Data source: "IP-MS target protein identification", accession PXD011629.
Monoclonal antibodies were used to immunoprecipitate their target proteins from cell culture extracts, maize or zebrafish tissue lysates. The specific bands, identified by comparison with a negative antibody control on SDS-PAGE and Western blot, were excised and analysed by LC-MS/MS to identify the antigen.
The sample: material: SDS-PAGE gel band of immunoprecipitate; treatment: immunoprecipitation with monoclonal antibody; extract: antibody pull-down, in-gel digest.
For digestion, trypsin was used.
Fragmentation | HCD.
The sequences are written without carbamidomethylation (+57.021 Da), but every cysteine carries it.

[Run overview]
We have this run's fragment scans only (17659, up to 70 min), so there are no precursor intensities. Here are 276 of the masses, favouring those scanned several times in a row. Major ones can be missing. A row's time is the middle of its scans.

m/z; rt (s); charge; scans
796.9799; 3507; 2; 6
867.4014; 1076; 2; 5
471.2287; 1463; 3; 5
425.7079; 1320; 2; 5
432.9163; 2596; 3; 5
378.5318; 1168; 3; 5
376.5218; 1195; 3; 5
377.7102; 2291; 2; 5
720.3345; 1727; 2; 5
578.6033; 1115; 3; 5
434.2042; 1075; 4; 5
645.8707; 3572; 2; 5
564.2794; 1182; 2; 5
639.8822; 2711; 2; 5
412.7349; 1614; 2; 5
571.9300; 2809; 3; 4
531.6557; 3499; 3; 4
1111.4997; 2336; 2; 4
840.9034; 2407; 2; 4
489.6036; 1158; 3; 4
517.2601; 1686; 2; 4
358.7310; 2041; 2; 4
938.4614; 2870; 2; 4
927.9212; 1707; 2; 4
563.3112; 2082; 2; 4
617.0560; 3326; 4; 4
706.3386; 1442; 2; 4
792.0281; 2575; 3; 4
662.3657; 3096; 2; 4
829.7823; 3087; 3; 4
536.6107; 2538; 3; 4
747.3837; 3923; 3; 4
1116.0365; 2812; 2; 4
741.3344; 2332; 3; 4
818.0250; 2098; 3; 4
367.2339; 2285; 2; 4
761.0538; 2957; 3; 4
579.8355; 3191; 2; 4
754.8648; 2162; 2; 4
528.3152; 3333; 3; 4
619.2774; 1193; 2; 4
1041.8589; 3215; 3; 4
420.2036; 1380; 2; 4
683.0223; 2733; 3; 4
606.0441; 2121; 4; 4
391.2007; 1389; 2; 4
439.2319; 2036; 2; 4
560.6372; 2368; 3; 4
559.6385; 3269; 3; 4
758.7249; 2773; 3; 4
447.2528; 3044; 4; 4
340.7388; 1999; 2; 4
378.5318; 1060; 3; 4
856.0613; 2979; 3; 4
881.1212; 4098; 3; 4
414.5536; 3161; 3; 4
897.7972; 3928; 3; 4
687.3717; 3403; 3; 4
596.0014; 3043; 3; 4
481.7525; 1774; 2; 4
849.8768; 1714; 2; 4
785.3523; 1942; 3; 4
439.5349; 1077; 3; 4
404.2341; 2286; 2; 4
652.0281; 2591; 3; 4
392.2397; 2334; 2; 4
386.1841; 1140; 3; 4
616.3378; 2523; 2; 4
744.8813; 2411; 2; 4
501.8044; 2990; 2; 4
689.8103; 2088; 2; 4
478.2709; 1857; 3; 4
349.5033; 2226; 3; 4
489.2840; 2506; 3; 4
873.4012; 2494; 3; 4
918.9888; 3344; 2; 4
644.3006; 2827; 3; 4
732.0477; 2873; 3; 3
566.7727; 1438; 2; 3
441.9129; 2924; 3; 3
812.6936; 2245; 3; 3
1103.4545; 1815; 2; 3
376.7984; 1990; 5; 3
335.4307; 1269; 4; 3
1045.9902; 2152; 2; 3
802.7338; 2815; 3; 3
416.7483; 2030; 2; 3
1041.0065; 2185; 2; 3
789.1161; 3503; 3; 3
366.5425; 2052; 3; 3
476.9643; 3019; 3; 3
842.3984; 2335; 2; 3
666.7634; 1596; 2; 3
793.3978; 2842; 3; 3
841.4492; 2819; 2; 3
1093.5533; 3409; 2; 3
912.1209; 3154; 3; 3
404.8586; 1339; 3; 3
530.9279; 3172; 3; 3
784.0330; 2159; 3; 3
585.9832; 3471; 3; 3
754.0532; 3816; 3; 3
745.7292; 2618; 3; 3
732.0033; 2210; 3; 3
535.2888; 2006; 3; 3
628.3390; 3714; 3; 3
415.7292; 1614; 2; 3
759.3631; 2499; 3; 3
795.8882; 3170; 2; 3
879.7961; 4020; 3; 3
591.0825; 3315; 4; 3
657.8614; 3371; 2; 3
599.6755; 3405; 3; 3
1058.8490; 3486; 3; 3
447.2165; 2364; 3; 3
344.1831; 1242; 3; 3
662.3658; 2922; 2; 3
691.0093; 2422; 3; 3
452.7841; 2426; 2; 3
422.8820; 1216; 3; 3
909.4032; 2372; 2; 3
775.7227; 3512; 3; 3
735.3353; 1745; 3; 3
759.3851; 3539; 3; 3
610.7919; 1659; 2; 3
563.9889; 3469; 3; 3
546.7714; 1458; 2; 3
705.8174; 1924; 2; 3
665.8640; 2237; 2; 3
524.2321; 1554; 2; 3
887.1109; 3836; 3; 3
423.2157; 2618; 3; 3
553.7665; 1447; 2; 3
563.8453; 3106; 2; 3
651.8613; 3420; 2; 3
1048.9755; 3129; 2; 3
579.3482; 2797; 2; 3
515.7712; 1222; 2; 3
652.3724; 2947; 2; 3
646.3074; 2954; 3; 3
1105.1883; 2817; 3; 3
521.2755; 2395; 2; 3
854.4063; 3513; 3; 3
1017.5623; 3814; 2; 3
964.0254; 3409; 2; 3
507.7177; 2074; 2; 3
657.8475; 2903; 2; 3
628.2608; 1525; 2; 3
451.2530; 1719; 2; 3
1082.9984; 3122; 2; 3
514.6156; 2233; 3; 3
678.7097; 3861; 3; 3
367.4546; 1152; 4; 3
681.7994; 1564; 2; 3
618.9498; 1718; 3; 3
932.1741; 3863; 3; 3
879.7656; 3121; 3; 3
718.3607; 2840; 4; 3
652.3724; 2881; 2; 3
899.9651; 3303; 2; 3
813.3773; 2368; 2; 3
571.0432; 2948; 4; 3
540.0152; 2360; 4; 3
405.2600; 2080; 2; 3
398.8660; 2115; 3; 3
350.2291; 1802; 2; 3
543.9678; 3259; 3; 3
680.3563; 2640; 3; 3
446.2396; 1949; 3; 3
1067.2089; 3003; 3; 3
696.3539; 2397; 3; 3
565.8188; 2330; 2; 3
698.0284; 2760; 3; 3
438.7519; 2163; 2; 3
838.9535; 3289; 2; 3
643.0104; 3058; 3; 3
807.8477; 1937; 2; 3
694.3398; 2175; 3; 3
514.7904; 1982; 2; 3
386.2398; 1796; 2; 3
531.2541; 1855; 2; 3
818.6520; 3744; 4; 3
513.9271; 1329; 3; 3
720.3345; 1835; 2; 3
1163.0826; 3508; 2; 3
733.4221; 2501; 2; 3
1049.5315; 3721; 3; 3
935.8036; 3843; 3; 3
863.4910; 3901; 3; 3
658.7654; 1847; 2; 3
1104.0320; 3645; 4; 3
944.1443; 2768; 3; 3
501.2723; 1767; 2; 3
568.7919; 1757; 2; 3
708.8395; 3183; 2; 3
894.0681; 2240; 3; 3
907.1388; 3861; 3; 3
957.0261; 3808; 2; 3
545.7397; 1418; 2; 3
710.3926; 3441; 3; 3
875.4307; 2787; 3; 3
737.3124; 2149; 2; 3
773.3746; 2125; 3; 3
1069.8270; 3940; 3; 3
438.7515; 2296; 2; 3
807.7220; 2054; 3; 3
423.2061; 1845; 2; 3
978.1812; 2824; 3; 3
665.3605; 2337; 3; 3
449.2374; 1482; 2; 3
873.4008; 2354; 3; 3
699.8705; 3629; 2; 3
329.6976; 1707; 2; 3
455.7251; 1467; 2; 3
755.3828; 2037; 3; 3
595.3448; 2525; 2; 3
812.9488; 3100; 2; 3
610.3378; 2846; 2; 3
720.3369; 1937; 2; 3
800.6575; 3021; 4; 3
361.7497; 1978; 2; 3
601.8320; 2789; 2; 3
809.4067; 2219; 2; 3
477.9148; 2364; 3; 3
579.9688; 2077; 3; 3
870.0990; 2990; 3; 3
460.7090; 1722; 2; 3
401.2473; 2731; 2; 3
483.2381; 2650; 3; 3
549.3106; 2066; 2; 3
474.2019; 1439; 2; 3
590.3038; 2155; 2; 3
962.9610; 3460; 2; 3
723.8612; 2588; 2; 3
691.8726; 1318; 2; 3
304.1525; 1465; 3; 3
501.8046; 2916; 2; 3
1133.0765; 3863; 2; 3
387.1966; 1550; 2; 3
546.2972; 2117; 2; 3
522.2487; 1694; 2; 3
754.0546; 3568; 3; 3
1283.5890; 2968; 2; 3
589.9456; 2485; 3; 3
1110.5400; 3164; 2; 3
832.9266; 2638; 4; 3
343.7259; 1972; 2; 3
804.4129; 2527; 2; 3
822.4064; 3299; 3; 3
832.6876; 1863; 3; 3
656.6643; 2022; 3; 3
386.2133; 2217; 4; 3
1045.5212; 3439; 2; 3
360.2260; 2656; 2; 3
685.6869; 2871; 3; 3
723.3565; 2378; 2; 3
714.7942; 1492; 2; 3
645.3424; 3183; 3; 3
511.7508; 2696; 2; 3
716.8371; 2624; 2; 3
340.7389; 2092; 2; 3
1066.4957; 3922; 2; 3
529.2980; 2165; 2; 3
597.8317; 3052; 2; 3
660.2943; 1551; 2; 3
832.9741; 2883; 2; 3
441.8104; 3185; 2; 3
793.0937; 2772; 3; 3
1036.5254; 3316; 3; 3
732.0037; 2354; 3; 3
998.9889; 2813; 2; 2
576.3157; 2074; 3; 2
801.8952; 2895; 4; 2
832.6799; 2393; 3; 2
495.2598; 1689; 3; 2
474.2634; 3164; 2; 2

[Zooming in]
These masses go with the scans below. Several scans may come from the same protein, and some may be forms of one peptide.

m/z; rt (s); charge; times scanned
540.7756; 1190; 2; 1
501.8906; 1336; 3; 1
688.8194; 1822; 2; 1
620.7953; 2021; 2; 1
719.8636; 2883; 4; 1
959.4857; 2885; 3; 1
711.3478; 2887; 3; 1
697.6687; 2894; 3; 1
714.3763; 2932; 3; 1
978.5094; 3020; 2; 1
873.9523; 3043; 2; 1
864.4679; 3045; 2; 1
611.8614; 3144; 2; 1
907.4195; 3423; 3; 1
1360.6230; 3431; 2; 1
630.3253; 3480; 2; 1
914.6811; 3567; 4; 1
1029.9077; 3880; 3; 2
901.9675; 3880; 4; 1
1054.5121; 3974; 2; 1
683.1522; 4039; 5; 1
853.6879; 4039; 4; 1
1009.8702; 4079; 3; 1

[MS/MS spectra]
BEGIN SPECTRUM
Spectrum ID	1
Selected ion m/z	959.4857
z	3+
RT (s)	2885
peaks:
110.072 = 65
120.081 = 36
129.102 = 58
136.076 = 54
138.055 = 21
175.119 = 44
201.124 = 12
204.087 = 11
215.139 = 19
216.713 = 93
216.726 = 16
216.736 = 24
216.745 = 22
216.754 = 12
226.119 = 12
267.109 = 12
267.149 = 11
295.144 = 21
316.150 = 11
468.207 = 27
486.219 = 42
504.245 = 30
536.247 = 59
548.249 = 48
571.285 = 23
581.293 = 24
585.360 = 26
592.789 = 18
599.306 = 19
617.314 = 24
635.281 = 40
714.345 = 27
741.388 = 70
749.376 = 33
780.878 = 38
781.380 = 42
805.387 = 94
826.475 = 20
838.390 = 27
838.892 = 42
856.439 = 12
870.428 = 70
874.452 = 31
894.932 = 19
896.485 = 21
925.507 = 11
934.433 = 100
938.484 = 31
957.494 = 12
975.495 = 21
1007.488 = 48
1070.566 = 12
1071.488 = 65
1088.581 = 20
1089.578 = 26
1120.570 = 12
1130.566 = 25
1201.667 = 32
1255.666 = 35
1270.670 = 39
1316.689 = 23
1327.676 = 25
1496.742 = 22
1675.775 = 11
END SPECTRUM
Ion assignments: 175.119 y1+ | 548.249 y4+ | 635.281 y5+ | 805.387 y7+ | 934.433 y8+ | 1071.488 y9+ | 536.247 y9++ | 592.789 y10++ | 780.878 y14++ | 1675.775 y15+ | 838.390 y15++ | 894.932 y16++ | 1130.566 y20++ | 201.124 b2+ | 316.150 b3+ | 617.314 b6+ | 874.452 b8+ | 975.495 b9+ | 1088.581 b10+ | 1201.667 b11+ | 1316.689 b12+ | 571.285 y5-CH4SO+ | 741.388 y7-CH4SO+ | 870.428 y8-CH4SO+ | 1007.488 y9-CH4SO+ | 504.245 y9-CH4SO++ | 1120.570 y10-CH4SO+ | 1496.742 y14-CH4SO+ | 486.219 b5-H2O+ | 599.306 b6-H2O+ | 856.439 b8-H2O+ | 957.494 b9-H2O+ | 1070.566 b10-H2O+ | 215.139 internal TL | 267.109 internal HE | 110.072 imm(H) | 136.076 imm(Y) | 781.380 y14++ M+1 | 838.892 y15++ M+1 | 1089.578 b10+ M+1
ID: LSDSTLKETLLN(+0.98)GVGYLHEGLSPM(+15.99)ER
Est. probability: 0.95
Source protein: U5 small nuclear ribonucleoprotein 200 kDa helicase (SNRNP200, O75643, Homo sapiens)

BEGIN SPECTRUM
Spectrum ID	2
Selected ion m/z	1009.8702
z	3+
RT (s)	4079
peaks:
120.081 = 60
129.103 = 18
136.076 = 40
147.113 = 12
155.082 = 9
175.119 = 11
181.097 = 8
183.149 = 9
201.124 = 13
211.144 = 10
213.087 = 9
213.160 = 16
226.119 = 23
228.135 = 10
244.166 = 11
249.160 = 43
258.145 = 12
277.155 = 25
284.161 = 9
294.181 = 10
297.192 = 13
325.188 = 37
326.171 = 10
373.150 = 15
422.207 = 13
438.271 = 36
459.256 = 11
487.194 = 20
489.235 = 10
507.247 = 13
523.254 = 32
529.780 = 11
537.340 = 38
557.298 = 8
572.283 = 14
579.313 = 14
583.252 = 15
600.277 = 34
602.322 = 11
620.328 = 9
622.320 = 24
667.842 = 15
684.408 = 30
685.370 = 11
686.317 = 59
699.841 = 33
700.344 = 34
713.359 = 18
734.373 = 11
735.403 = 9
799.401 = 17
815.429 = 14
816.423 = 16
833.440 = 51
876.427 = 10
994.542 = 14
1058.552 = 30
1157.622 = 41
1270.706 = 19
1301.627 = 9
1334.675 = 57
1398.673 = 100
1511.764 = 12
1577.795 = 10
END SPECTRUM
Ion assignments: 147.113 y1+ | 422.207 y3+ | 523.254 y4+ | 686.317 y5+ | 799.401 y6+ | 1301.627 y10+ | 1398.673 y11+ | 699.841 y11++ | 1511.764 y12+ | 277.155 b2+ | 507.247 b4+ | 620.328 b5+ | 734.373 b6+ | 833.440 b7+ | 1058.552 b10+ | 1157.622 b11+ | 1270.706 b12+ | 129.103 y1-H2O+ | 258.145 y2-NH3+ | 459.256 y4-CH4SO+ | 622.320 y5-CH4SO+ | 735.403 y6-CH4SO+ | 1334.675 y11-CH4SO+ | 667.842 y11-CH4SO++ | 489.235 b4-H2O+ | 602.322 b5-H2O+ | 815.429 b7-H2O+ | 816.423 b7-NH3+ | 249.160 a2+ | 155.082 internal PG | 183.149 internal LP-CO | 211.144 internal LP | 213.160 internal VL | 226.119 internal PGA | 228.135 internal LN | 325.188 internal VPGA | 373.150 internal PGW(+31.99) | 438.271 internal PGAVL | 487.194 internal PGW(+31.99)N | 537.340 internal PGAVLV | 600.277 internal PGW(+31.99)NL | 713.359 internal PGW(+31.99)NLI | 120.081 imm(F) | 136.076 imm(Y) | 700.344 y11++ M+1
ID: YIETLNVPGAVLVFLPGW(+31.99)NLIYTM(+15.99)QK
Est. probability: 0.85
Next best: other [0.15]
Source protein: ATP-dependent RNA helicase A (DHX9, Q08211, Homo sapiens)

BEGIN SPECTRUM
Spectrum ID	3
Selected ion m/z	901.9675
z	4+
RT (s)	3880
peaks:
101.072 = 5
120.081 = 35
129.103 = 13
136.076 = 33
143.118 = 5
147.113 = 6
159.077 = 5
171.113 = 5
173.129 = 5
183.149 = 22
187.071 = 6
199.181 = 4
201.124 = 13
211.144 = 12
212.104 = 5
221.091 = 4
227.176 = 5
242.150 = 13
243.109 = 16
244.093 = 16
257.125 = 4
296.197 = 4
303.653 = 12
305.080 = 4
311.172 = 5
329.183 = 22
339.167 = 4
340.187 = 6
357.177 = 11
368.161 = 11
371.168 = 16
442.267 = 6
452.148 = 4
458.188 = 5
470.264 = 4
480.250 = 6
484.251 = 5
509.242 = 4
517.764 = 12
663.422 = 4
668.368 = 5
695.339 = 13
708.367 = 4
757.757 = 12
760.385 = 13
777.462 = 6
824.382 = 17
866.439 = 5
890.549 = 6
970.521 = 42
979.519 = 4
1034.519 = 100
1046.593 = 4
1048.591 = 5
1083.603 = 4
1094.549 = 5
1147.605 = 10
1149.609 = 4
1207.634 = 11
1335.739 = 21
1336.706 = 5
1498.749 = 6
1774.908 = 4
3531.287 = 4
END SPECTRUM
Ion assignments: 147.113 y1+ | 480.250 y4+ | 695.339 y6+ | 824.382 y7+ | 1034.519 y9+ | 517.764 y9++ | 1147.605 y10+ | 187.071 b2+ | 244.093 b3+ | 357.177 b4+ | 470.264 b5+ | 1094.549 b11+ | 1207.634 b12+ | 1498.749 b14+ | 1774.908 b16+ | 129.103 y1-H2O+ | 760.385 y7-CH4SO+ | 970.521 y9-CH4SO+ | 1083.603 y10-CH4SO+ | 339.167 b4-H2O+ | 159.077 a2+ | 329.183 a4+ | 442.267 a5+ | 340.187 internal PIE | 371.168 internal NQQ | 484.251 internal LNQQ | 101.072 imm(Q) | 136.076 imm(Y)
ID: GEGILITSHGELQYYLSLLNQQLPIESQM(+15.99)VSK
Est. probability: 0.90
Source protein: U5 small nuclear ribonucleoprotein 200 kDa helicase (SNRNP200, O75643, Homo sapiens)

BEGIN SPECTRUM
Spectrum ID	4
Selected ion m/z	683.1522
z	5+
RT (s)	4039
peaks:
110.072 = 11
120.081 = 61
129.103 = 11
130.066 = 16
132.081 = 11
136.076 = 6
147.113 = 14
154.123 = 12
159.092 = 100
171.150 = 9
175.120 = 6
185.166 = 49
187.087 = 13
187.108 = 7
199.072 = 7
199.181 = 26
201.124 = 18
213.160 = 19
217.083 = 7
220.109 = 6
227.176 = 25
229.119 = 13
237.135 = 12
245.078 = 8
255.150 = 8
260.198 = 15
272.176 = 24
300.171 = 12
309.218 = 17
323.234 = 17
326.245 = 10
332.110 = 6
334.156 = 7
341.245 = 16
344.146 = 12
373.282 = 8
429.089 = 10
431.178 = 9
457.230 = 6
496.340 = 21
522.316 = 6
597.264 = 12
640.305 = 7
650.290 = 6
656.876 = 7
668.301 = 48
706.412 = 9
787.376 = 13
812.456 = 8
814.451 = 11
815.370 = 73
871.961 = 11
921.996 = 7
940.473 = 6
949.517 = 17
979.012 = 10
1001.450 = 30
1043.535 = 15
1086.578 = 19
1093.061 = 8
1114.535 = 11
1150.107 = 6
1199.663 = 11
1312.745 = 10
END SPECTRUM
Ion assignments: 147.113 y1+ | 260.198 y2+ | 373.282 y3+ | 812.456 y6+ | 949.517 y7+ | 1086.578 y8+ | 1199.663 y9+ | 1312.745 y10+ | 656.876 y10++ | 706.412 y11++ | 814.451 y13++ | 871.961 y14++ | 979.012 y16++ | 1043.535 y17++ | 1093.061 y18++ | 237.135 b2+ | 597.264 b6+ | 668.301 b7+ | 815.370 b8+ | 1001.450 b9+ | 1114.535 b10+ | 129.103 y1-H2O+ | 650.290 b7-H2O+ | 640.305 a7+ | 787.376 a8+ | 185.166 internal LV-CO | 199.072 internal SE-H2O | 199.181 internal IL-CO | 201.124 internal VE-CO | 213.160 internal LV | 217.083 internal SE | 227.176 internal IL | 229.119 internal VE | 245.078 internal ED | 272.176 internal WI-CO | 300.171 internal WI | 326.245 internal ILV | 332.110 internal DSE | 334.156 internal FW | 344.146 internal VED | 431.178 internal VDSE | 457.230 internal LVED | 110.072 imm(H) | 120.081 imm(F) | 136.076 imm(Y) | 159.092 imm(W)
ID: VHGSSEAFWILVEDVDSEVILHHEYFLLK
Est. probability: 0.99
Source protein: U5 small nuclear ribonucleoprotein 200 kDa helicase (SNRNP200, O75643, Homo sapiens)

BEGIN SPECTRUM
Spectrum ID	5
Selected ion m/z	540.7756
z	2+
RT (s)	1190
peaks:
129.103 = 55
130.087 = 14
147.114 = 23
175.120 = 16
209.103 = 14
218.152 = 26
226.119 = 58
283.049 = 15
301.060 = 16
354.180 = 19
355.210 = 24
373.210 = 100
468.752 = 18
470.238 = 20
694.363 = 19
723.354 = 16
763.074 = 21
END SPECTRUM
Ion assignments: no ion series assigned
ID: no reliable match

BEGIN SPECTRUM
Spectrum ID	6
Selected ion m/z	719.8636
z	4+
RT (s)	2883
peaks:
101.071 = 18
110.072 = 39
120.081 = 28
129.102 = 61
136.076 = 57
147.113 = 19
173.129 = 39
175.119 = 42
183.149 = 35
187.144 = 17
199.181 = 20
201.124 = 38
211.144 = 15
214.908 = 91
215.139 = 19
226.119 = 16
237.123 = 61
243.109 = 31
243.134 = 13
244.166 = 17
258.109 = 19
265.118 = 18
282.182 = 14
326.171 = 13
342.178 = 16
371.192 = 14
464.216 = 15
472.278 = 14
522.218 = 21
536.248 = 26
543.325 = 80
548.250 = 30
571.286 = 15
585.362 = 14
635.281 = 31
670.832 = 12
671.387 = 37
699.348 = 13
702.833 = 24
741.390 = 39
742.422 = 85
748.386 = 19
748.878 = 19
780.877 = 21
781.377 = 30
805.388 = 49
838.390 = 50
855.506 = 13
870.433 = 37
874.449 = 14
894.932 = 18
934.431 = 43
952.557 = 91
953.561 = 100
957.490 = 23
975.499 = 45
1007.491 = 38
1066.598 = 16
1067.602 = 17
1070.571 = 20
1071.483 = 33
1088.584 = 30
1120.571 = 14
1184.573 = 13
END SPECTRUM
Ion assignments: 175.119 y1+ | 548.250 y4+ | 635.281 y5+ | 805.388 y7+ | 934.431 y8+ | 1071.483 y9+ | 536.248 y9++ | 1184.573 y10+ | 702.833 y12++ | 780.877 y14++ | 838.390 y15++ | 894.932 y16++ | 201.124 b2+ | 874.449 b8+ | 975.499 b9+ | 1088.584 b10+ | 571.286 y5-CH4SO+ | 741.390 y7-CH4SO+ | 870.433 y8-CH4SO+ | 1007.491 y9-CH4SO+ | 1120.571 y10-CH4SO+ | 670.832 y12-CH4SO++ | 748.878 y14-CH4SO++ | 957.490 b9-H2O+ | 1070.571 b10-H2O+ | 173.129 a2+ | 472.278 internal TLKE | 110.072 imm(H) | 136.076 imm(Y) | 781.377 y14++ M+1
ID: LSDSTLKETLLN(+0.98)GVGYLHEGLSPM(+15.99)ER
Est. probability: 0.40
Next best: other [0.60]
Source protein: U5 small nuclear ribonucleoprotein 200 kDa helicase (SNRNP200, O75643, Homo sapiens), if the peptide is right

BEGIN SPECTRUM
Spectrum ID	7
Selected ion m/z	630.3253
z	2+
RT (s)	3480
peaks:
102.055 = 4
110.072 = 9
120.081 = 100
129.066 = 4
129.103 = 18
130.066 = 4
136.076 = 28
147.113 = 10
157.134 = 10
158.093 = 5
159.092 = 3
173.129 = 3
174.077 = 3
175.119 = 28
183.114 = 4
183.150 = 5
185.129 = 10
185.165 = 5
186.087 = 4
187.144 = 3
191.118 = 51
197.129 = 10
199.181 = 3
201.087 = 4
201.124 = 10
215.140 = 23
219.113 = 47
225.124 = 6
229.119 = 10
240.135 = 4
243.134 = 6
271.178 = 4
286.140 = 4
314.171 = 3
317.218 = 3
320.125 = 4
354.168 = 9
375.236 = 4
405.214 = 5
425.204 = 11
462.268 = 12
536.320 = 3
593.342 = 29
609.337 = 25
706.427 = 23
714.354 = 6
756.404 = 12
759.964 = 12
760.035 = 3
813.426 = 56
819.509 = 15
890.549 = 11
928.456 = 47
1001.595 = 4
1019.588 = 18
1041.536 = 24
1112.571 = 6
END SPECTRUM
Ion assignments: 175.119 y1+ | 375.236 y3+ | 462.268 y4+ | 609.337 y5+ | 756.404 y6+ | 813.426 y7+ | 928.456 y8+ | 1041.536 y9+ | 1112.571 y10+ | 219.113 b2+ | 158.093 y1-NH3+ | 271.178 y2-NH3+ | 191.118 a2+ | 157.134 internal AL-CO | 173.129 internal SI-CO | 183.114 internal SI-H2O | 185.129 internal AL | 201.124 internal SI | 229.119 internal LD | 286.140 internal LDG | 320.125 internal DGF | 120.081 imm(F)
ID: FALDGFFSSIR
Est. probability: 0.99
Source protein: 11-beta-hydroxysteroid dehydrogenase 1 (HSD11B1, P28845, Homo sapiens)

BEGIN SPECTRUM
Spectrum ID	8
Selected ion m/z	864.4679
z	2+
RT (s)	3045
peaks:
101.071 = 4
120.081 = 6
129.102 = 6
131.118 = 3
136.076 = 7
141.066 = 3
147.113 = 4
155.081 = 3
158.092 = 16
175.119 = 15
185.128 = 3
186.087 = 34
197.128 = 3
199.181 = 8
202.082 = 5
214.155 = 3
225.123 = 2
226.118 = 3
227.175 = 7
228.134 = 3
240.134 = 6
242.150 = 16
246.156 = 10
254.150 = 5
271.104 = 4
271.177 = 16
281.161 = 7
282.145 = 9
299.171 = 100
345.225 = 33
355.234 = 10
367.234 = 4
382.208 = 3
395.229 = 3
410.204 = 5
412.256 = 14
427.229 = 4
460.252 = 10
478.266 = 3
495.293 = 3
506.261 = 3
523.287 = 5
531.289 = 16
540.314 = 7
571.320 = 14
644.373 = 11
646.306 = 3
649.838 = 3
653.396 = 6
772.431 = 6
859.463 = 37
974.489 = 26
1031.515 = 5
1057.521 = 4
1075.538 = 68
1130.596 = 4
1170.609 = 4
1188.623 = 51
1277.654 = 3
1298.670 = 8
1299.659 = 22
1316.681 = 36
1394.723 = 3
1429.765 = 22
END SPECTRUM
Ion assignments: 175.119 y1+ | 246.156 y2+ | 345.225 y3+ | 460.252 y4+ | 531.289 y5+ | 644.373 y6+ | 772.431 y7+ | 859.463 y8+ | 974.489 y9+ | 1075.538 y10+ | 1188.623 y11+ | 1316.681 y12+ | 1429.765 y13+ | 186.087 b2+ | 299.171 b3+ | 412.256 b4+ | 540.314 b5+ | 653.396 b6+ | 1057.521 y10-H2O+ | 1170.609 y11-H2O+ | 1298.670 y12-H2O+ | 1299.659 y12-NH3+ | 649.838 y12-H2O++ | 281.161 b3-H2O+ | 282.145 b3-NH3+ | 395.229 b4-NH3+ | 523.287 b5-NH3+ | 158.092 a2+ | 271.177 a3+ | 185.128 internal AL | 199.181 internal LL-CO | 214.155 internal LQ-CO | 227.175 internal LL | 242.150 internal LQ | 355.234 internal LLQ | 101.071 imm(Q)
ID: NALLQLTDSQIADVAR
Est. probability: 0.99
Source protein: U5 small nuclear ribonucleoprotein 200 kDa helicase (SNRNP200, O75643, Homo sapiens)

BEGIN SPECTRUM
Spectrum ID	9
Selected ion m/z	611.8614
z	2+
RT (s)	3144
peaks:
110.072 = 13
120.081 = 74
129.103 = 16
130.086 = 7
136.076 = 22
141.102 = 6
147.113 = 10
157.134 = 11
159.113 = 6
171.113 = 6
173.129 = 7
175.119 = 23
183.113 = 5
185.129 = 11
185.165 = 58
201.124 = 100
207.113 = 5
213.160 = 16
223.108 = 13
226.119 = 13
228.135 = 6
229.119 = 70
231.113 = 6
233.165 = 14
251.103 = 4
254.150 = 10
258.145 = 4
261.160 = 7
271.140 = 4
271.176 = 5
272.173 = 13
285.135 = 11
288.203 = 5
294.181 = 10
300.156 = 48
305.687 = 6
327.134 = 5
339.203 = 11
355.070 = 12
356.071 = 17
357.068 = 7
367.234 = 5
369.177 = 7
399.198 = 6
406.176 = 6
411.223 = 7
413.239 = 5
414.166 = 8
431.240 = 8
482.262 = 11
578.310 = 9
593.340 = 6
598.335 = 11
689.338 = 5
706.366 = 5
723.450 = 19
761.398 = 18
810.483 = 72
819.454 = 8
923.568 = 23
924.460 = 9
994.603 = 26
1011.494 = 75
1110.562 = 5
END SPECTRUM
Ion assignments: 175.119 y1+ | 272.173 y2+ | 305.687 y5++ | 723.450 y6+ | 810.483 y7+ | 923.568 y8+ | 994.603 y9+ | 229.119 b2+ | 300.156 b3+ | 413.239 b4+ | 593.340 y5-NH3+ | 482.262 b5-H2O+ | 201.124 a2+ | 157.134 internal IA-CO | 185.129 internal IA | 226.119 internal PQ | 339.203 internal LPQ
ID: DIALSLPQLPR
Est. probability: 0.99
Source protein: FAST kinase domain-containing protein 2, mitochondrial (FASTKD2, Q9NYY8, Homo sapiens)
Likely also present: LVSYYYFLR, charge 2, m/z 612.33; its peaks: 213.160 b2+ | 288.203 y2+ | 598.335 y4+ | 761.398 y5+ | 924.460 y6+ | 1011.494 y7+ | 1110.562 y8+

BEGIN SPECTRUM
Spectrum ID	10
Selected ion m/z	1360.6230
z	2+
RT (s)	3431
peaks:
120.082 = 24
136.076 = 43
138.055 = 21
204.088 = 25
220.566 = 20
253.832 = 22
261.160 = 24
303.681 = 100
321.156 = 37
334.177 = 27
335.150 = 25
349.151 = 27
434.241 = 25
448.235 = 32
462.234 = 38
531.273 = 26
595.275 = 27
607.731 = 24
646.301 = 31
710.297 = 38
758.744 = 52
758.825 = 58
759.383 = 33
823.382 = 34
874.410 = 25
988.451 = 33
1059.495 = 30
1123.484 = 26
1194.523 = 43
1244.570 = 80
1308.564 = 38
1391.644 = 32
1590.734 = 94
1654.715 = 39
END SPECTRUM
Ion assignments: 335.150 y2+ | 448.235 y3+ | 595.275 y4+ | 710.297 y5+ | 823.382 y6+ | 1123.484 y9+ | 1194.523 y10+ | 1308.564 y11+ | 1654.715 y14+ | 349.151 b4+ | 462.234 b5+ | 531.273 y4-CH4SO+ | 646.301 y5-CH4SO+ | 759.383 y6-CH4SO+ | 874.410 y7-CH4SO+ | 988.451 y8-CH4SO+ | 1059.495 y9-CH4SO+ | 1244.570 y11-CH4SO+ | 1391.644 y12-CH4SO+ | 1590.734 y14-CH4SO+ | 321.156 a4+ | 434.241 a5+ | 334.177 internal GYL | 120.082 imm(F) | 136.076 imm(Y)
ID: GAGYLFGSDVVAQFNAANDIDM(+15.99)ICR
Est. probability: 0.90
Source protein: Serine/threonine-protein phosphatase 4 catalytic subunit (PPP4C, P60510, Homo sapiens) (or a close relative)

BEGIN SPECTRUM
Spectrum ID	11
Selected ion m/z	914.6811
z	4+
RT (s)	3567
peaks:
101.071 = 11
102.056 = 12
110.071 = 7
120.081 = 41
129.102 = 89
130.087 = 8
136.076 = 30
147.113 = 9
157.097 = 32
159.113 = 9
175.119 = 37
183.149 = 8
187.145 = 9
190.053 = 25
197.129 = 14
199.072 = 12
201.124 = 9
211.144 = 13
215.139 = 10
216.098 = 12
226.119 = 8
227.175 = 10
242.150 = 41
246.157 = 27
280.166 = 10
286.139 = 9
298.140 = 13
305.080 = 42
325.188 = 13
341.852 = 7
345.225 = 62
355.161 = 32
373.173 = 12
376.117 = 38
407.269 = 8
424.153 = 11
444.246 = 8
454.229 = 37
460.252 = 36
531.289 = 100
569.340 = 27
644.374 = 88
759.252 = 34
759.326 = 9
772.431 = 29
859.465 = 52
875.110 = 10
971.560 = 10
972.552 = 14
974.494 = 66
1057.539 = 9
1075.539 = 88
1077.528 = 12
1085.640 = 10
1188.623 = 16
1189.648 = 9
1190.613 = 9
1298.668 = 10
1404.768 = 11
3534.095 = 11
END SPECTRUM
Against scan 8, the neutral mass is about 1927.77 Da heavier. The peaks in common include that scan's y4+, y5+, y6+, y7+, y8+, y9+, y10+ and y11+.
Ion assignments: 175.119 y1+ | 246.157 y2+ | 345.225 y3+ | 460.252 y4+ | 531.289 y5+ | 644.374 y6+ | 772.431 y7+ | 859.465 y8+ | 974.494 y9+ | 1075.539 y10+ | 1188.623 y11+ | 157.097 b2+ | 286.139 b3+ | 373.173 b4+ | 1057.539 y10-H2O+ | 1298.668 y12-H2O+ | 355.161 b4-H2O+ | 454.229 b5-H2O+ | 129.102 a2+ | 187.145 internal LT-CO | 197.129 internal LT-H2O | 215.139 internal LT | 216.098 internal SQ | 227.175 internal LL | 242.150 internal LQ | 101.071 imm(Q) | 102.056 imm(E) | 120.081 imm(F)
ID: GVESVFDIM(+15.99)EM(+15.99)EDEERNALLQLTDSQIADVAR
Est. probability: 0.90
Source protein: U5 small nuclear ribonucleoprotein 200 kDa helicase (SNRNP200, O75643, Homo sapiens)

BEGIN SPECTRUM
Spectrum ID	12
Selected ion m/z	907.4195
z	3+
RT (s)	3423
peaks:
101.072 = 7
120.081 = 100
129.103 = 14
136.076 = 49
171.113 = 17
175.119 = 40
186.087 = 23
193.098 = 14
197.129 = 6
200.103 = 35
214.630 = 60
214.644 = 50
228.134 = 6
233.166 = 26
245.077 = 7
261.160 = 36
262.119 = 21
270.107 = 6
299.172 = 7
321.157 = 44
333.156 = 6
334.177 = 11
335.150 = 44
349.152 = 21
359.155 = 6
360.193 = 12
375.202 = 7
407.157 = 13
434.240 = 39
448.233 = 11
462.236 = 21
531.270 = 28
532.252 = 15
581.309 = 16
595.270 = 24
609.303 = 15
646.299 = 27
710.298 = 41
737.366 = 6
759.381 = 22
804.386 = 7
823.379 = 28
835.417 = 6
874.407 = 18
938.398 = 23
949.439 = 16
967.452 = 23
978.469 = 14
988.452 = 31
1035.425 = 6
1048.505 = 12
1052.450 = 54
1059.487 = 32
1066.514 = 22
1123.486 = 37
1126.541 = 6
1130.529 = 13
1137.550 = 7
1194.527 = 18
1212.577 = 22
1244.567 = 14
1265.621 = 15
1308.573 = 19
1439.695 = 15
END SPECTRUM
Same neutral mass as scan 10, at another charge and at about the same time. Shared peaks include scan 10's y2+, y3+, y4+, y5+, y6+, y9+, y10+ and y11+.
Ion assignments: 175.119 y1+ | 335.150 y2+ | 448.233 y3+ | 595.270 y4+ | 710.298 y5+ | 823.379 y6+ | 938.398 y7+ | 1052.450 y8+ | 1123.486 y9+ | 1194.527 y10+ | 1308.573 y11+ | 186.087 b3+ | 349.152 b4+ | 462.236 b5+ | 609.303 b6+ | 967.452 b10+ | 1066.514 b11+ | 1137.550 b12+ | 1265.621 b13+ | 531.270 y4-CH4SO+ | 646.299 y5-CH4SO+ | 759.381 y6-CH4SO+ | 874.407 y7-CH4SO+ | 988.452 y8-CH4SO+ | 1035.425 y8-NH3+ | 1059.487 y9-CH4SO+ | 1130.529 y10-CH4SO+ | 1244.567 y11-CH4SO+ | 949.439 b10-H2O+ | 1048.505 b11-H2O+ | 101.072 a2+ | 321.157 a4+ | 434.240 a5+ | 581.309 a6+ | 171.113 internal VA | 200.103 internal AQ | 233.166 internal LF-CO | 261.160 internal LF | 262.119 internal FN | 299.172 internal VAQ | 333.156 internal FNA | 334.177 internal GYL | 359.155 internal GSDV | 407.157 internal FGSD | 120.081 imm(F) | 136.076 imm(Y)
ID: GAGYLFGSDVVAQFNAANDIDM(+15.99)ICR
Est. probability: 0.99
Source protein: Serine/threonine-protein phosphatase 4 catalytic subunit (PPP4C, P60510, Homo sapiens) (or a close relative)

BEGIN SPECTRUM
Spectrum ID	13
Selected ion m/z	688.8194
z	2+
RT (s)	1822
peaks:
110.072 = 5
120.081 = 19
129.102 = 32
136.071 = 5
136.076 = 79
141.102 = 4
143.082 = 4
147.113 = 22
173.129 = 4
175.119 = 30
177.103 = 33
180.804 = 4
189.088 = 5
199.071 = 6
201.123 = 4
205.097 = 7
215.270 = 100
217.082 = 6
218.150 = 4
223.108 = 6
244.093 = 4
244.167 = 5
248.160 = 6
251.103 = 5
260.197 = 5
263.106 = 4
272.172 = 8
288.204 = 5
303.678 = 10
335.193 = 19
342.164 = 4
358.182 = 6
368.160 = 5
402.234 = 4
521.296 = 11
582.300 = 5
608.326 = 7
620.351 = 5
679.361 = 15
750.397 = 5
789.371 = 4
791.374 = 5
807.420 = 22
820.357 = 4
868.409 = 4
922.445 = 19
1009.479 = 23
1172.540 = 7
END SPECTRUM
Ion assignments: 147.113 y1+ | 248.160 y2+ | 335.193 y3+ | 521.296 y5+ | 608.326 y6+ | 679.361 y7+ | 750.397 y8+ | 807.420 y9+ | 922.445 y10+ | 1009.479 y11+ | 1172.540 y12+ | 205.097 b2+ | 368.160 b3+ | 129.102 y1-H2O+ | 177.103 a2+ | 143.082 internal AA | 189.088 internal ST | 223.108 internal YS-CO | 244.093 internal N(+0.98)GA | 251.103 internal YS | 120.081 imm(F) | 136.076 imm(Y)
ID: GFYSN(+0.98)GAASSVSTK
Est. probability: 0.99
Source protein: Replication factor C subunit 1 (RFC1, P35251, Homo sapiens)

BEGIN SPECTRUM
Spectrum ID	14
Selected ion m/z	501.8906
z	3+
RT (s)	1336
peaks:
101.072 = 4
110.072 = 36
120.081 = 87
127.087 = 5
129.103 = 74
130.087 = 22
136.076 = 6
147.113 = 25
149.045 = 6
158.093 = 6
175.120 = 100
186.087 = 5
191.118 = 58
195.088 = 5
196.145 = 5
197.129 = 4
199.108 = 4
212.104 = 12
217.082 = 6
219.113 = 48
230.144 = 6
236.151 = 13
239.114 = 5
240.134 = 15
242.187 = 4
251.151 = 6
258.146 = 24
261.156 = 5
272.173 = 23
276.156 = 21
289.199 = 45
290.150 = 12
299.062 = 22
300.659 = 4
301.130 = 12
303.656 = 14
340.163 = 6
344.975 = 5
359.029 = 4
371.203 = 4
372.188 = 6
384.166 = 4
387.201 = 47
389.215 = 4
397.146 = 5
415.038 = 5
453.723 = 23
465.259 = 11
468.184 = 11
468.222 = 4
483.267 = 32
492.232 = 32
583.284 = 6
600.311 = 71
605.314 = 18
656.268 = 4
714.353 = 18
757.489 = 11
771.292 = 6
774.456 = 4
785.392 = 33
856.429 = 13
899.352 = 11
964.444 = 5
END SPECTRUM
Ion assignments: 147.113 y1+ | 276.156 y2+ | 492.232 y4+ | 605.314 y5+ | 397.146 b4+ | 468.184 b5+ | 656.268 b7+ | 771.292 b8+ | 899.352 b9+ | 129.103 y1-H2O+ | 130.087 y1-NH3+ | 258.146 y2-H2O+ | 101.072 imm(Q) | 110.072 imm(H)
ID: SN(+0.98)GHASTDQLSEEK
Est. probability: 0.95
Source protein: Ras-related protein Rab-27A (RAB27A, P51159, Homo sapiens)

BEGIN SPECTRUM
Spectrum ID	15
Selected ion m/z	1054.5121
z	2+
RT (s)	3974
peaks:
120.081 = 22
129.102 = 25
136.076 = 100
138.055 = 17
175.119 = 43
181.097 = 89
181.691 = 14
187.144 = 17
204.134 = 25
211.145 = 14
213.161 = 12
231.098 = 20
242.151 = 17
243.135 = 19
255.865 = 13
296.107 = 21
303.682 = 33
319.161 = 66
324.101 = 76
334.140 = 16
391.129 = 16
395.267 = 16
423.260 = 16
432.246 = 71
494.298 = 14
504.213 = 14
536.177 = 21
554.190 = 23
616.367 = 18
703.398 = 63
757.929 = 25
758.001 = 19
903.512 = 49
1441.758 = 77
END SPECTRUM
Ion assignments: 204.134 y2+ | 319.161 y3+ | 432.246 y4+ | 616.367 y6+ | 703.398 y7+ | 903.512 y9+ | 1441.758 y13+ | 324.101 b2+ | 554.190 b4+ | 129.102 y1-H2O+ | 536.177 b4-H2O+ | 296.107 a2+ | 231.098 internal TE | 243.135 internal EI | 391.129 internal CTE | 504.213 internal CTEI | 120.081 imm(F) | 136.076 imm(Y)
ID: YCTEIFDYLSLSAIIDGK
Est. probability: 0.99
Source protein: Serine/threonine-protein phosphatase 4 catalytic subunit (PPP4C, P60510, Homo sapiens) (or a close relative)

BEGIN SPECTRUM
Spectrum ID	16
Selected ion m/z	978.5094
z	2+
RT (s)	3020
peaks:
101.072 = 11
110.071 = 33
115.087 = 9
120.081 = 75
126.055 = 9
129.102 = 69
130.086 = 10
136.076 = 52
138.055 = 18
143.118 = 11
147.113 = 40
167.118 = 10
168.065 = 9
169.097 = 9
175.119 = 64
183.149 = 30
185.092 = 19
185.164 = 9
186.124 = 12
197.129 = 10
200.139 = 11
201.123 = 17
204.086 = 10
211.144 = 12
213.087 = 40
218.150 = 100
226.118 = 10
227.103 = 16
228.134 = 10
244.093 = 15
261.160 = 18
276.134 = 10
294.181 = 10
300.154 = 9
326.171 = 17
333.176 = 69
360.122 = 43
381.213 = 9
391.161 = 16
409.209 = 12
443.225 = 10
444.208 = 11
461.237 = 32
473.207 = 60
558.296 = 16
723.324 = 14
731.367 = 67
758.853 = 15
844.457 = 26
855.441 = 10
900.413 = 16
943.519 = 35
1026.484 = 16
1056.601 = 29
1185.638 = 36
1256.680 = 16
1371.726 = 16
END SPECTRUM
Ion assignments: 147.113 y1+ | 218.150 y2+ | 333.176 y3+ | 461.237 y4+ | 731.367 y7+ | 844.457 y8+ | 943.519 y9+ | 1056.601 y10+ | 1185.638 y11+ | 1256.680 y12+ | 211.144 b2+ | 326.171 b3+ | 473.207 b4+ | 900.413 b8+ | 129.102 y1-H2O+ | 130.086 y1-NH3+ | 200.139 y2-H2O+ | 201.123 y2-NH3+ | 443.225 y4-H2O+ | 444.208 y4-NH3+ | 409.209 b4-CH4SO+ | 183.149 a2+ | 185.092 internal PD-CO | 213.087 internal PD | 228.134 internal LN | 244.093 internal QN(+0.98) | 360.122 internal PDM(+15.99) | 101.072 imm(Q)
ID: LPDM(+15.99)LNAEIVLGNVQN(+0.98)AK
Est. probability: 0.99
Source protein: U5 small nuclear ribonucleoprotein 200 kDa helicase (SNRNP200, O75643, Homo sapiens)

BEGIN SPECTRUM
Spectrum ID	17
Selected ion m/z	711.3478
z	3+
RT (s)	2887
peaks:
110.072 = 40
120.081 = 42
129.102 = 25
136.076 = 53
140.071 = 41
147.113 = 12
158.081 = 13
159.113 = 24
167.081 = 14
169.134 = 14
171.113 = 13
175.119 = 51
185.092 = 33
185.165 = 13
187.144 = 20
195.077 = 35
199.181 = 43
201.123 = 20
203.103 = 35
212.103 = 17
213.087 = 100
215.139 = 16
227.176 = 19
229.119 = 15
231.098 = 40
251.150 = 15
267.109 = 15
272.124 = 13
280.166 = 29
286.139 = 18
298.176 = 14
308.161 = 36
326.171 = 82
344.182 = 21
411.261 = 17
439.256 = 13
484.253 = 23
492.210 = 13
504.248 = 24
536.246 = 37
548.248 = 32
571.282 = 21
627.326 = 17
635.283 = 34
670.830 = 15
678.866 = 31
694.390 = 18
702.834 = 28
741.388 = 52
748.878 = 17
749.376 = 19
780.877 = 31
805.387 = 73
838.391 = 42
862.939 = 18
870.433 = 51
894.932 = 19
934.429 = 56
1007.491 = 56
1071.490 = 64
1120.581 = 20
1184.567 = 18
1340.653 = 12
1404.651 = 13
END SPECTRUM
Compared with scan 1, the neutral mass is about 744.41 Da lighter. Recurring here: scan 1's y5+, y7+, y8+, y9+, y9++, y14++, y15++ and y16++.
Ion assignments: 175.119 y1+ | 548.248 y4+ | 635.283 y5+ | 805.387 y7+ | 934.429 y8+ | 1071.490 y9+ | 536.246 y9++ | 1184.567 y10+ | 1404.651 y12+ | 702.834 y12++ | 780.877 y14++ | 838.391 y15++ | 894.932 y16++ | 231.098 b2+ | 344.182 b3+ | 749.376 b14++ | 484.253 y4-CH4SO+ | 571.282 y5-CH4SO+ | 741.388 y7-CH4SO+ | 870.433 y8-CH4SO+ | 1007.491 y9-CH4SO+ | 504.248 y9-CH4SO++ | 1120.581 y10-CH4SO+ | 1340.653 y12-CH4SO+ | 670.830 y12-CH4SO++ | 748.878 y14-CH4SO++ | 862.939 y16-CH4SO++ | 213.087 b2-H2O+ | 326.171 b3-H2O+ | 439.256 b4-H2O+ | 203.103 a2+ | 167.081 internal SP-H2O | 171.113 internal GL | 185.092 internal SP | 187.144 internal TL-CO | 199.181 internal LL-CO | 201.123 internal LS | 215.139 internal TL | 227.176 internal LL | 229.119 internal LN(+0.98) | 251.150 internal LH | 267.109 internal HE | 272.124 internal N(+0.98)GV | 280.166 internal LSP-H2O | 286.139 internal LN(+0.98)G | 298.176 internal LSP | 110.072 imm(H) | 136.076 imm(Y)
ID: ETLLN(+0.98)GVGYLHEGLSPM(+15.99)ER
Est. probability: 0.95
Source protein: U5 small nuclear ribonucleoprotein 200 kDa helicase (SNRNP200, O75643, Homo sapiens)

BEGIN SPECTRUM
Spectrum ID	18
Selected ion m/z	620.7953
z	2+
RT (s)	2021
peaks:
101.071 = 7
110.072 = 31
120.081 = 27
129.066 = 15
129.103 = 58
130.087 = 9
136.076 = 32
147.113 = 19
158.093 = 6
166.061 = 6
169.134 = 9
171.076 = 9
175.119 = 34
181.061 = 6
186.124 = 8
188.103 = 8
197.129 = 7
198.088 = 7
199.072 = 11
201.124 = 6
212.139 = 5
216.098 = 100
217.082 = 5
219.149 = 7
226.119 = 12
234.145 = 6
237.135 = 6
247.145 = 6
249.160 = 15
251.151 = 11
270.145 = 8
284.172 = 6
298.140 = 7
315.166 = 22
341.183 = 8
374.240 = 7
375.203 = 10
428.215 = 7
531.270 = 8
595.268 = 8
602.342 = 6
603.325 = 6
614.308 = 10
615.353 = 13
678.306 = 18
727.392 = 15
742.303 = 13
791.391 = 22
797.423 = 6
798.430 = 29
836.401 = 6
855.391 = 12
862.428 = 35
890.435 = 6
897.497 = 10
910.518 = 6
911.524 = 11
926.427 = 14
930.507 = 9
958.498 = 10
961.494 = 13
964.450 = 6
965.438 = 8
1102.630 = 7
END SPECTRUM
Ion assignments: 175.119 y1+ | 595.268 y4+ | 742.303 y5+ | 855.391 y6+ | 926.427 y7+ | 216.098 b2+ | 315.166 b3+ | 158.093 y1-NH3+ | 531.270 y4-CH4SO+ | 678.306 y5-CH4SO+ | 791.391 y6-CH4SO+ | 862.428 y7-CH4SO+ | 961.494 y8-CH4SO+ | 198.088 b2-H2O+ | 199.072 b2-NH3+ | 298.140 b3-NH3+ | 188.103 a2+
ID: TNVALM(+15.99)CM(+15.99)LR
Est. probability: 0.99
Source protein: U5 small nuclear ribonucleoprotein 200 kDa helicase (SNRNP200, O75643, Homo sapiens)

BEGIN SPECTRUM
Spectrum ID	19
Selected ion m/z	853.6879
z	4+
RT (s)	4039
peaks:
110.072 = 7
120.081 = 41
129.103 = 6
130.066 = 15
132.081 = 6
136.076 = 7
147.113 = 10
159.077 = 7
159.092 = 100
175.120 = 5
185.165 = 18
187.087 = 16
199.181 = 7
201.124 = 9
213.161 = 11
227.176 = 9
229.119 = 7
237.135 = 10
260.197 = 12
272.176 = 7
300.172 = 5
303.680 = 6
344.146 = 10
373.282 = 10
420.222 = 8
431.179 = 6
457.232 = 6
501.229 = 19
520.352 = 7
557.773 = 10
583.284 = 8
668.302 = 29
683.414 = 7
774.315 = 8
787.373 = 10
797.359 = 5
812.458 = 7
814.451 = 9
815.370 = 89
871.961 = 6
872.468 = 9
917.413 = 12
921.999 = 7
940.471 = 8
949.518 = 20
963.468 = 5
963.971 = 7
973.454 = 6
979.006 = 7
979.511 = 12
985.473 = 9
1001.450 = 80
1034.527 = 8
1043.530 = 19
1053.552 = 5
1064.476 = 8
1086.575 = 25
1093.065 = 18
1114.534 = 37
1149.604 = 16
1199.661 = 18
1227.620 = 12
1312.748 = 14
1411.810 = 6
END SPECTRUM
The same neutral mass as scan 4, at another charge and at about the same time. The peaks in common include that scan's y8+, y9+, y10+, y13++, y14++, y16++, y17++ and y18++.
Ion assignments: 147.113 y1+ | 260.197 y2+ | 373.282 y3+ | 520.352 y4+ | 683.414 y5+ | 812.458 y6+ | 949.518 y7+ | 1086.575 y8+ | 1199.661 y9+ | 1312.748 y10+ | 1411.810 y11+ | 814.451 y13++ | 871.961 y14++ | 979.006 y16++ | 1043.530 y17++ | 1093.065 y18++ | 1149.604 y19++ | 237.135 b2+ | 668.302 b7+ | 815.370 b8+ | 1001.450 b9+ | 501.229 b9++ | 1114.534 b10+ | 557.773 b10++ | 1227.620 b11+ | 129.103 y1-H2O+ | 1034.527 y17-H2O++ | 797.359 b8-H2O+ | 787.373 a8+ | 973.454 a9+ | 185.165 internal LV-CO | 199.181 internal IL-CO | 201.124 internal VE-CO | 213.161 internal LV | 227.176 internal IL | 229.119 internal VE | 272.176 internal WI-CO | 300.172 internal WI | 344.146 internal VED | 431.179 internal VDSE | 457.232 internal LVED | 110.072 imm(H) | 120.081 imm(F) | 136.076 imm(Y) | 159.092 imm(W) | 872.468 y14++ M+1 | 979.511 y16++ M+1
ID: VHGSSEAFWILVEDVDSEVILHHEYFLLK
Est. probability: 0.99
Source protein: U5 small nuclear ribonucleoprotein 200 kDa helicase (SNRNP200, O75643, Homo sapiens)

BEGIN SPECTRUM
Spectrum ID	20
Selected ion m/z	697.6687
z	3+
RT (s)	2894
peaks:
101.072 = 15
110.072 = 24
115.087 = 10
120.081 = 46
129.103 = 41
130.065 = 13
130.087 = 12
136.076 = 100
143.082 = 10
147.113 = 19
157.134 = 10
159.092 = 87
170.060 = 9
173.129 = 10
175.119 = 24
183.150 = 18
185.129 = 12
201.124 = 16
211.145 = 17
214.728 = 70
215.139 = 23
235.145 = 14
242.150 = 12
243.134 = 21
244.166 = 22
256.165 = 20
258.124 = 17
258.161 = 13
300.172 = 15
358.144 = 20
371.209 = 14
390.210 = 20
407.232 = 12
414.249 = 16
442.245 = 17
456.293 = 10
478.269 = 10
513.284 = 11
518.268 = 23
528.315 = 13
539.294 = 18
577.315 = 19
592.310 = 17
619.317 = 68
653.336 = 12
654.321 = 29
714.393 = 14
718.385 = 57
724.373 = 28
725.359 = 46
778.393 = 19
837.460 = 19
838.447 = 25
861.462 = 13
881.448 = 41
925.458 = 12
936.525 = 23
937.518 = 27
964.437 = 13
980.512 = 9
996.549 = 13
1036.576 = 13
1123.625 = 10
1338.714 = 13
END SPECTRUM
Ion assignments: 175.119 y1+ | 390.210 y4+ | 619.317 y6+ | 718.385 y7+ | 881.448 y8+ | 980.512 y9+ | 243.134 b2+ | 964.437 b9+ | 215.139 a2+ | 101.072 imm(Q) | 120.081 imm(F) | 136.076 imm(Y)
ID: LEGFALM(+15.99)ADM(+15.99)VYVTQSAGR
Est. probability: 0.99
Source protein: U5 small nuclear ribonucleoprotein 200 kDa helicase (SNRNP200, O75643, Homo sapiens)

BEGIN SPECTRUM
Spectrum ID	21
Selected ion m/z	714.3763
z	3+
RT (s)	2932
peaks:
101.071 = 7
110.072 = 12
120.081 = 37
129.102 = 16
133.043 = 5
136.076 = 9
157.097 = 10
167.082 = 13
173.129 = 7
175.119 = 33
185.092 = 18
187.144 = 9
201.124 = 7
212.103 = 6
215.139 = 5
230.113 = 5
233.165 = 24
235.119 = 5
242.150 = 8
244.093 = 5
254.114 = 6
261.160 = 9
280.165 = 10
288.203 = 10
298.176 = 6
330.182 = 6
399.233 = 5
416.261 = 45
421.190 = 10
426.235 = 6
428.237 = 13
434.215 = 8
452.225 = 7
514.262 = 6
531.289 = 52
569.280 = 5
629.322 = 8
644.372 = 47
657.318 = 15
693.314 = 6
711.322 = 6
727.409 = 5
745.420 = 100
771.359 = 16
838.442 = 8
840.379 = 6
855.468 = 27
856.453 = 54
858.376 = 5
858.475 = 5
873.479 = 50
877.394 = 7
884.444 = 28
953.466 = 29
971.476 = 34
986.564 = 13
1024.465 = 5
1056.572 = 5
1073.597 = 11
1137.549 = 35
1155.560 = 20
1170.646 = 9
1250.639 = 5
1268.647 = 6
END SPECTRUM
Ion assignments: 175.119 y1+ | 288.203 y2+ | 416.261 y3+ | 531.289 y4+ | 644.372 y5+ | 745.420 y6+ | 873.479 y7+ | 986.564 y8+ | 1073.597 y9+ | 1170.646 y10+ | 261.160 b2+ | 421.190 b3+ | 657.318 b5+ | 771.359 b7+ | 884.444 b8+ | 971.476 b9+ | 1155.560 b11+ | 1268.647 b12+ | 399.233 y3-NH3+ | 514.262 y4-NH3+ | 727.409 y6-H2O+ | 855.468 y7-H2O+ | 856.453 y7-NH3+ | 428.237 y7-H2O++ | 1056.572 y9-NH3+ | 953.466 b9-H2O+ | 1137.549 b11-H2O+ | 569.280 b11-H2O++ | 1250.639 b12-H2O+ | 233.165 a2+ | 629.322 a5+ | 157.097 internal SP-CO | 167.082 internal SP-H2O | 173.129 internal LS-CO | 185.092 internal SP | 187.144 internal TL-CO | 201.124 internal LS | 212.103 internal QT-H2O | 215.139 internal TL | 230.113 internal QT | 242.150 internal IQ | 244.093 internal DQ | 280.165 internal LSP-H2O | 298.176 internal LSP | 426.235 internal PSIQ | 101.071 imm(Q) | 110.072 imm(H) | 120.081 imm(F) | 133.043 imm(C(cam))
ID: IFCVHGGLSPSIQTLDQIR
Est. probability: 0.99
Source protein: Serine/threonine-protein phosphatase 4 catalytic subunit (PPP4C, P60510, Homo sapiens) (or a close relative)

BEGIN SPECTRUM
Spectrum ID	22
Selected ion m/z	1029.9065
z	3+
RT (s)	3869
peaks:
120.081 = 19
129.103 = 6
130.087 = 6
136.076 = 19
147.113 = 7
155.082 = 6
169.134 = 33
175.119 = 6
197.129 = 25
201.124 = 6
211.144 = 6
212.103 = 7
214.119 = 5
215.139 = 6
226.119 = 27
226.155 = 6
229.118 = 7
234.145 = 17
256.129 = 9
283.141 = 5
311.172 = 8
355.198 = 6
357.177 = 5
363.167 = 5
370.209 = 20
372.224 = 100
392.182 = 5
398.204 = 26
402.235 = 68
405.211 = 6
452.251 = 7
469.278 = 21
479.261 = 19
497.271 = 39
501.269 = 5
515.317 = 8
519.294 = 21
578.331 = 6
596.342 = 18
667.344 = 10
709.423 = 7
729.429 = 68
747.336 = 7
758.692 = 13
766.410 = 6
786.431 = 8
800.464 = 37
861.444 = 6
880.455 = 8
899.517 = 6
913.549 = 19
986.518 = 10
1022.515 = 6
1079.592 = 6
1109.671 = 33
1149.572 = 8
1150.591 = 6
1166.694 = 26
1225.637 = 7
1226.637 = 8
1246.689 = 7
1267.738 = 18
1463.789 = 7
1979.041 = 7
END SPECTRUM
Ion assignments: 147.113 y1+ | 372.224 y3+ | 519.294 y4+ | 729.429 y6+ | 800.464 y7+ | 913.549 y8+ | 1109.671 y10+ | 1166.694 y11+ | 1267.738 y12+ | 1246.689 y22++ | 398.204 b5+ | 497.271 b6+ | 596.342 b7+ | 709.423 b8+ | 1979.041 b19+ | 129.103 y1-H2O+ | 130.087 y1-NH3+ | 355.198 y3-NH3+ | 479.261 b6-H2O+ | 578.331 b7-H2O+ | 370.209 a5+ | 469.278 a6+ | 155.082 internal GP | 169.134 internal PV-CO | 197.129 internal PV | 201.124 internal VT | 211.144 internal PL | 212.103 internal GGP | 226.119 internal PQ | 229.118 internal EV | 256.129 internal TGP | 311.172 internal GGPV | 120.081 imm(F)
ID: SGGPVVVLVQLEREEEVTGPVIAPLFPQK
Est. probability: 0.99
Source protein: U5 small nuclear ribonucleoprotein 200 kDa helicase (SNRNP200, O75643, Homo sapiens)

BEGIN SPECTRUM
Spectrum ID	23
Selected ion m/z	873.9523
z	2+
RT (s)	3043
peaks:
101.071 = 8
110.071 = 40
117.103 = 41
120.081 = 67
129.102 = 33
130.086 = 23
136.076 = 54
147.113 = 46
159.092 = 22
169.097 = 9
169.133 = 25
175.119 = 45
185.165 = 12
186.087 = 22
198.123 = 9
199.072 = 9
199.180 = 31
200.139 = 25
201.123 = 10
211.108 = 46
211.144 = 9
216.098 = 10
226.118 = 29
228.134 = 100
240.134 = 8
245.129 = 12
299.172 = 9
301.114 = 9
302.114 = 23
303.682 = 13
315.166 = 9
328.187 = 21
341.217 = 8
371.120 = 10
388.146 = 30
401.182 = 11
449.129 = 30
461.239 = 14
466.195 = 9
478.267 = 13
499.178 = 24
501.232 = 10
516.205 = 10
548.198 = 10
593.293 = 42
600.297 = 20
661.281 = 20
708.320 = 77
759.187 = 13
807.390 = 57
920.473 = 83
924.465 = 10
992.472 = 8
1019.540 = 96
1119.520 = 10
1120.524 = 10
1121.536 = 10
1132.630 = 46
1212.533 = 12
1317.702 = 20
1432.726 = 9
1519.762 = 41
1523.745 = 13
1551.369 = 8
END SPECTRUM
Ion assignments: 147.113 y1+ | 478.267 y3+ | 593.293 y4+ | 708.320 y5+ | 807.390 y6+ | 920.473 y7+ | 1019.540 y8+ | 1132.630 y9+ | 1317.702 y11+ | 1432.726 y12+ | 1519.762 y13+ | 228.134 b2+ | 315.166 b3+ | 129.102 y1-H2O+ | 130.086 y1-NH3+ | 461.239 y3-NH3+ | 211.108 b2-NH3+ | 200.139 a2+ | 186.087 internal GQ | 216.098 internal QS | 299.172 internal GQI | 301.114 internal DGQ | 328.187 internal LVD | 341.217 internal QIV | 388.146 internal QSDG | 449.129 internal DDW(+31.99) | 548.198 internal VDDW(+31.99) | 101.071 imm(Q) | 159.092 imm(W)
ID: VQSDGQIVLVDDW(+31.99)IK
Est. probability: 0.90
Source protein: ATP-dependent RNA helicase A (DHX9, Q08211, Homo sapiens)

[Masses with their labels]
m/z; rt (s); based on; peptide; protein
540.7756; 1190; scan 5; unassigned; -
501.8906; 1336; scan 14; SN(+0.98)GHASTDQLSEEK; RAB27A
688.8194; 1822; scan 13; GFYSN(+0.98)GAASSVSTK; RFC1
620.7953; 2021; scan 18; TNVALM(+15.99)CM(+15.99)LR; SNRNP200
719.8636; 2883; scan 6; LSDSTLKETLLN(+0.98)GVGYLHEGLSPM(+15.99)ER (only a guess); SNRNP200, if the peptide is right
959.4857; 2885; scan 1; LSDSTLKETLLN(+0.98)GVGYLHEGLSPM(+15.99)ER; SNRNP200
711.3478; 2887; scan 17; ETLLN(+0.98)GVGYLHEGLSPM(+15.99)ER; SNRNP200
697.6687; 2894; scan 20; LEGFALM(+15.99)ADM(+15.99)VYVTQSAGR; SNRNP200
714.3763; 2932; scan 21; IFCVHGGLSPSIQTLDQIR; PPP4C (or a close relative)
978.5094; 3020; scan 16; LPDM(+15.99)LNAEIVLGNVQN(+0.98)AK; SNRNP200
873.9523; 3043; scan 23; VQSDGQIVLVDDW(+31.99)IK; DHX9
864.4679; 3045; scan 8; NALLQLTDSQIADVAR; SNRNP200
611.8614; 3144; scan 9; DIALSLPQLPR; FASTKD2
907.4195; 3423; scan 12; GAGYLFGSDVVAQFNAANDIDM(+15.99)ICR; PPP4C (or a close relative)
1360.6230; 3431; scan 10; GAGYLFGSDVVAQFNAANDIDM(+15.99)ICR; PPP4C (or a close relative)
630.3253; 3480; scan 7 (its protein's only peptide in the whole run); FALDGFFSSIR; HSD11B1 (rests on one peptide)
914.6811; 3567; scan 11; GVESVFDIM(+15.99)EM(+15.99)EDEERNALLQLTDSQIADVAR; SNRNP200
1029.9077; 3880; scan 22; SGGPVVVLVQLEREEEVTGPVIAPLFPQK; SNRNP200
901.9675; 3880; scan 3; GEGILITSHGELQYYLSLLNQQLPIESQM(+15.99)VSK; SNRNP200
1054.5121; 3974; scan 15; YCTEIFDYLSLSAIIDGK; PPP4C (or a close relative)
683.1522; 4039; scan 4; VHGSSEAFWILVEDVDSEVILHHEYFLLK; SNRNP200
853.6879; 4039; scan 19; VHGSSEAFWILVEDVDSEVILHHEYFLLK; SNRNP200
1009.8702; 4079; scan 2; YIETLNVPGAVLVFLPGW(+31.99)NLIYTM(+15.99)QK; DHX9

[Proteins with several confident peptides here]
- Scans 1, 3, 4, 8, 11, 16, 17, 18, 19, 20 and 22: 10 peptides of U5 small nuclear ribonucleoprotein 200 kDa helicase (SNRNP200, O75643, Homo sapiens). These scans cover residues 510-519, 865-914, 1072-1090, 1214-1242, 1604-1629, 1978-2009 and 2031-2059 of its 2136 residues. Scan 6 may belong here too.
- Scans 2 and 23: 2 peptides of ATP-dependent RNA helicase A (DHX9, Q08211, Homo sapiens). These scans cover residues 643-668 and 1075-1089 of its 1270 residues.
- Scans 10, 12, 15 and 21: 3 peptides of Serine/threonine-protein phosphatase 4 catalytic subunit (PPP4C, P60510, Homo sapiens). These scans cover residues 142-178 and 212-236 of its 307 residues. Each could also come from a close relative.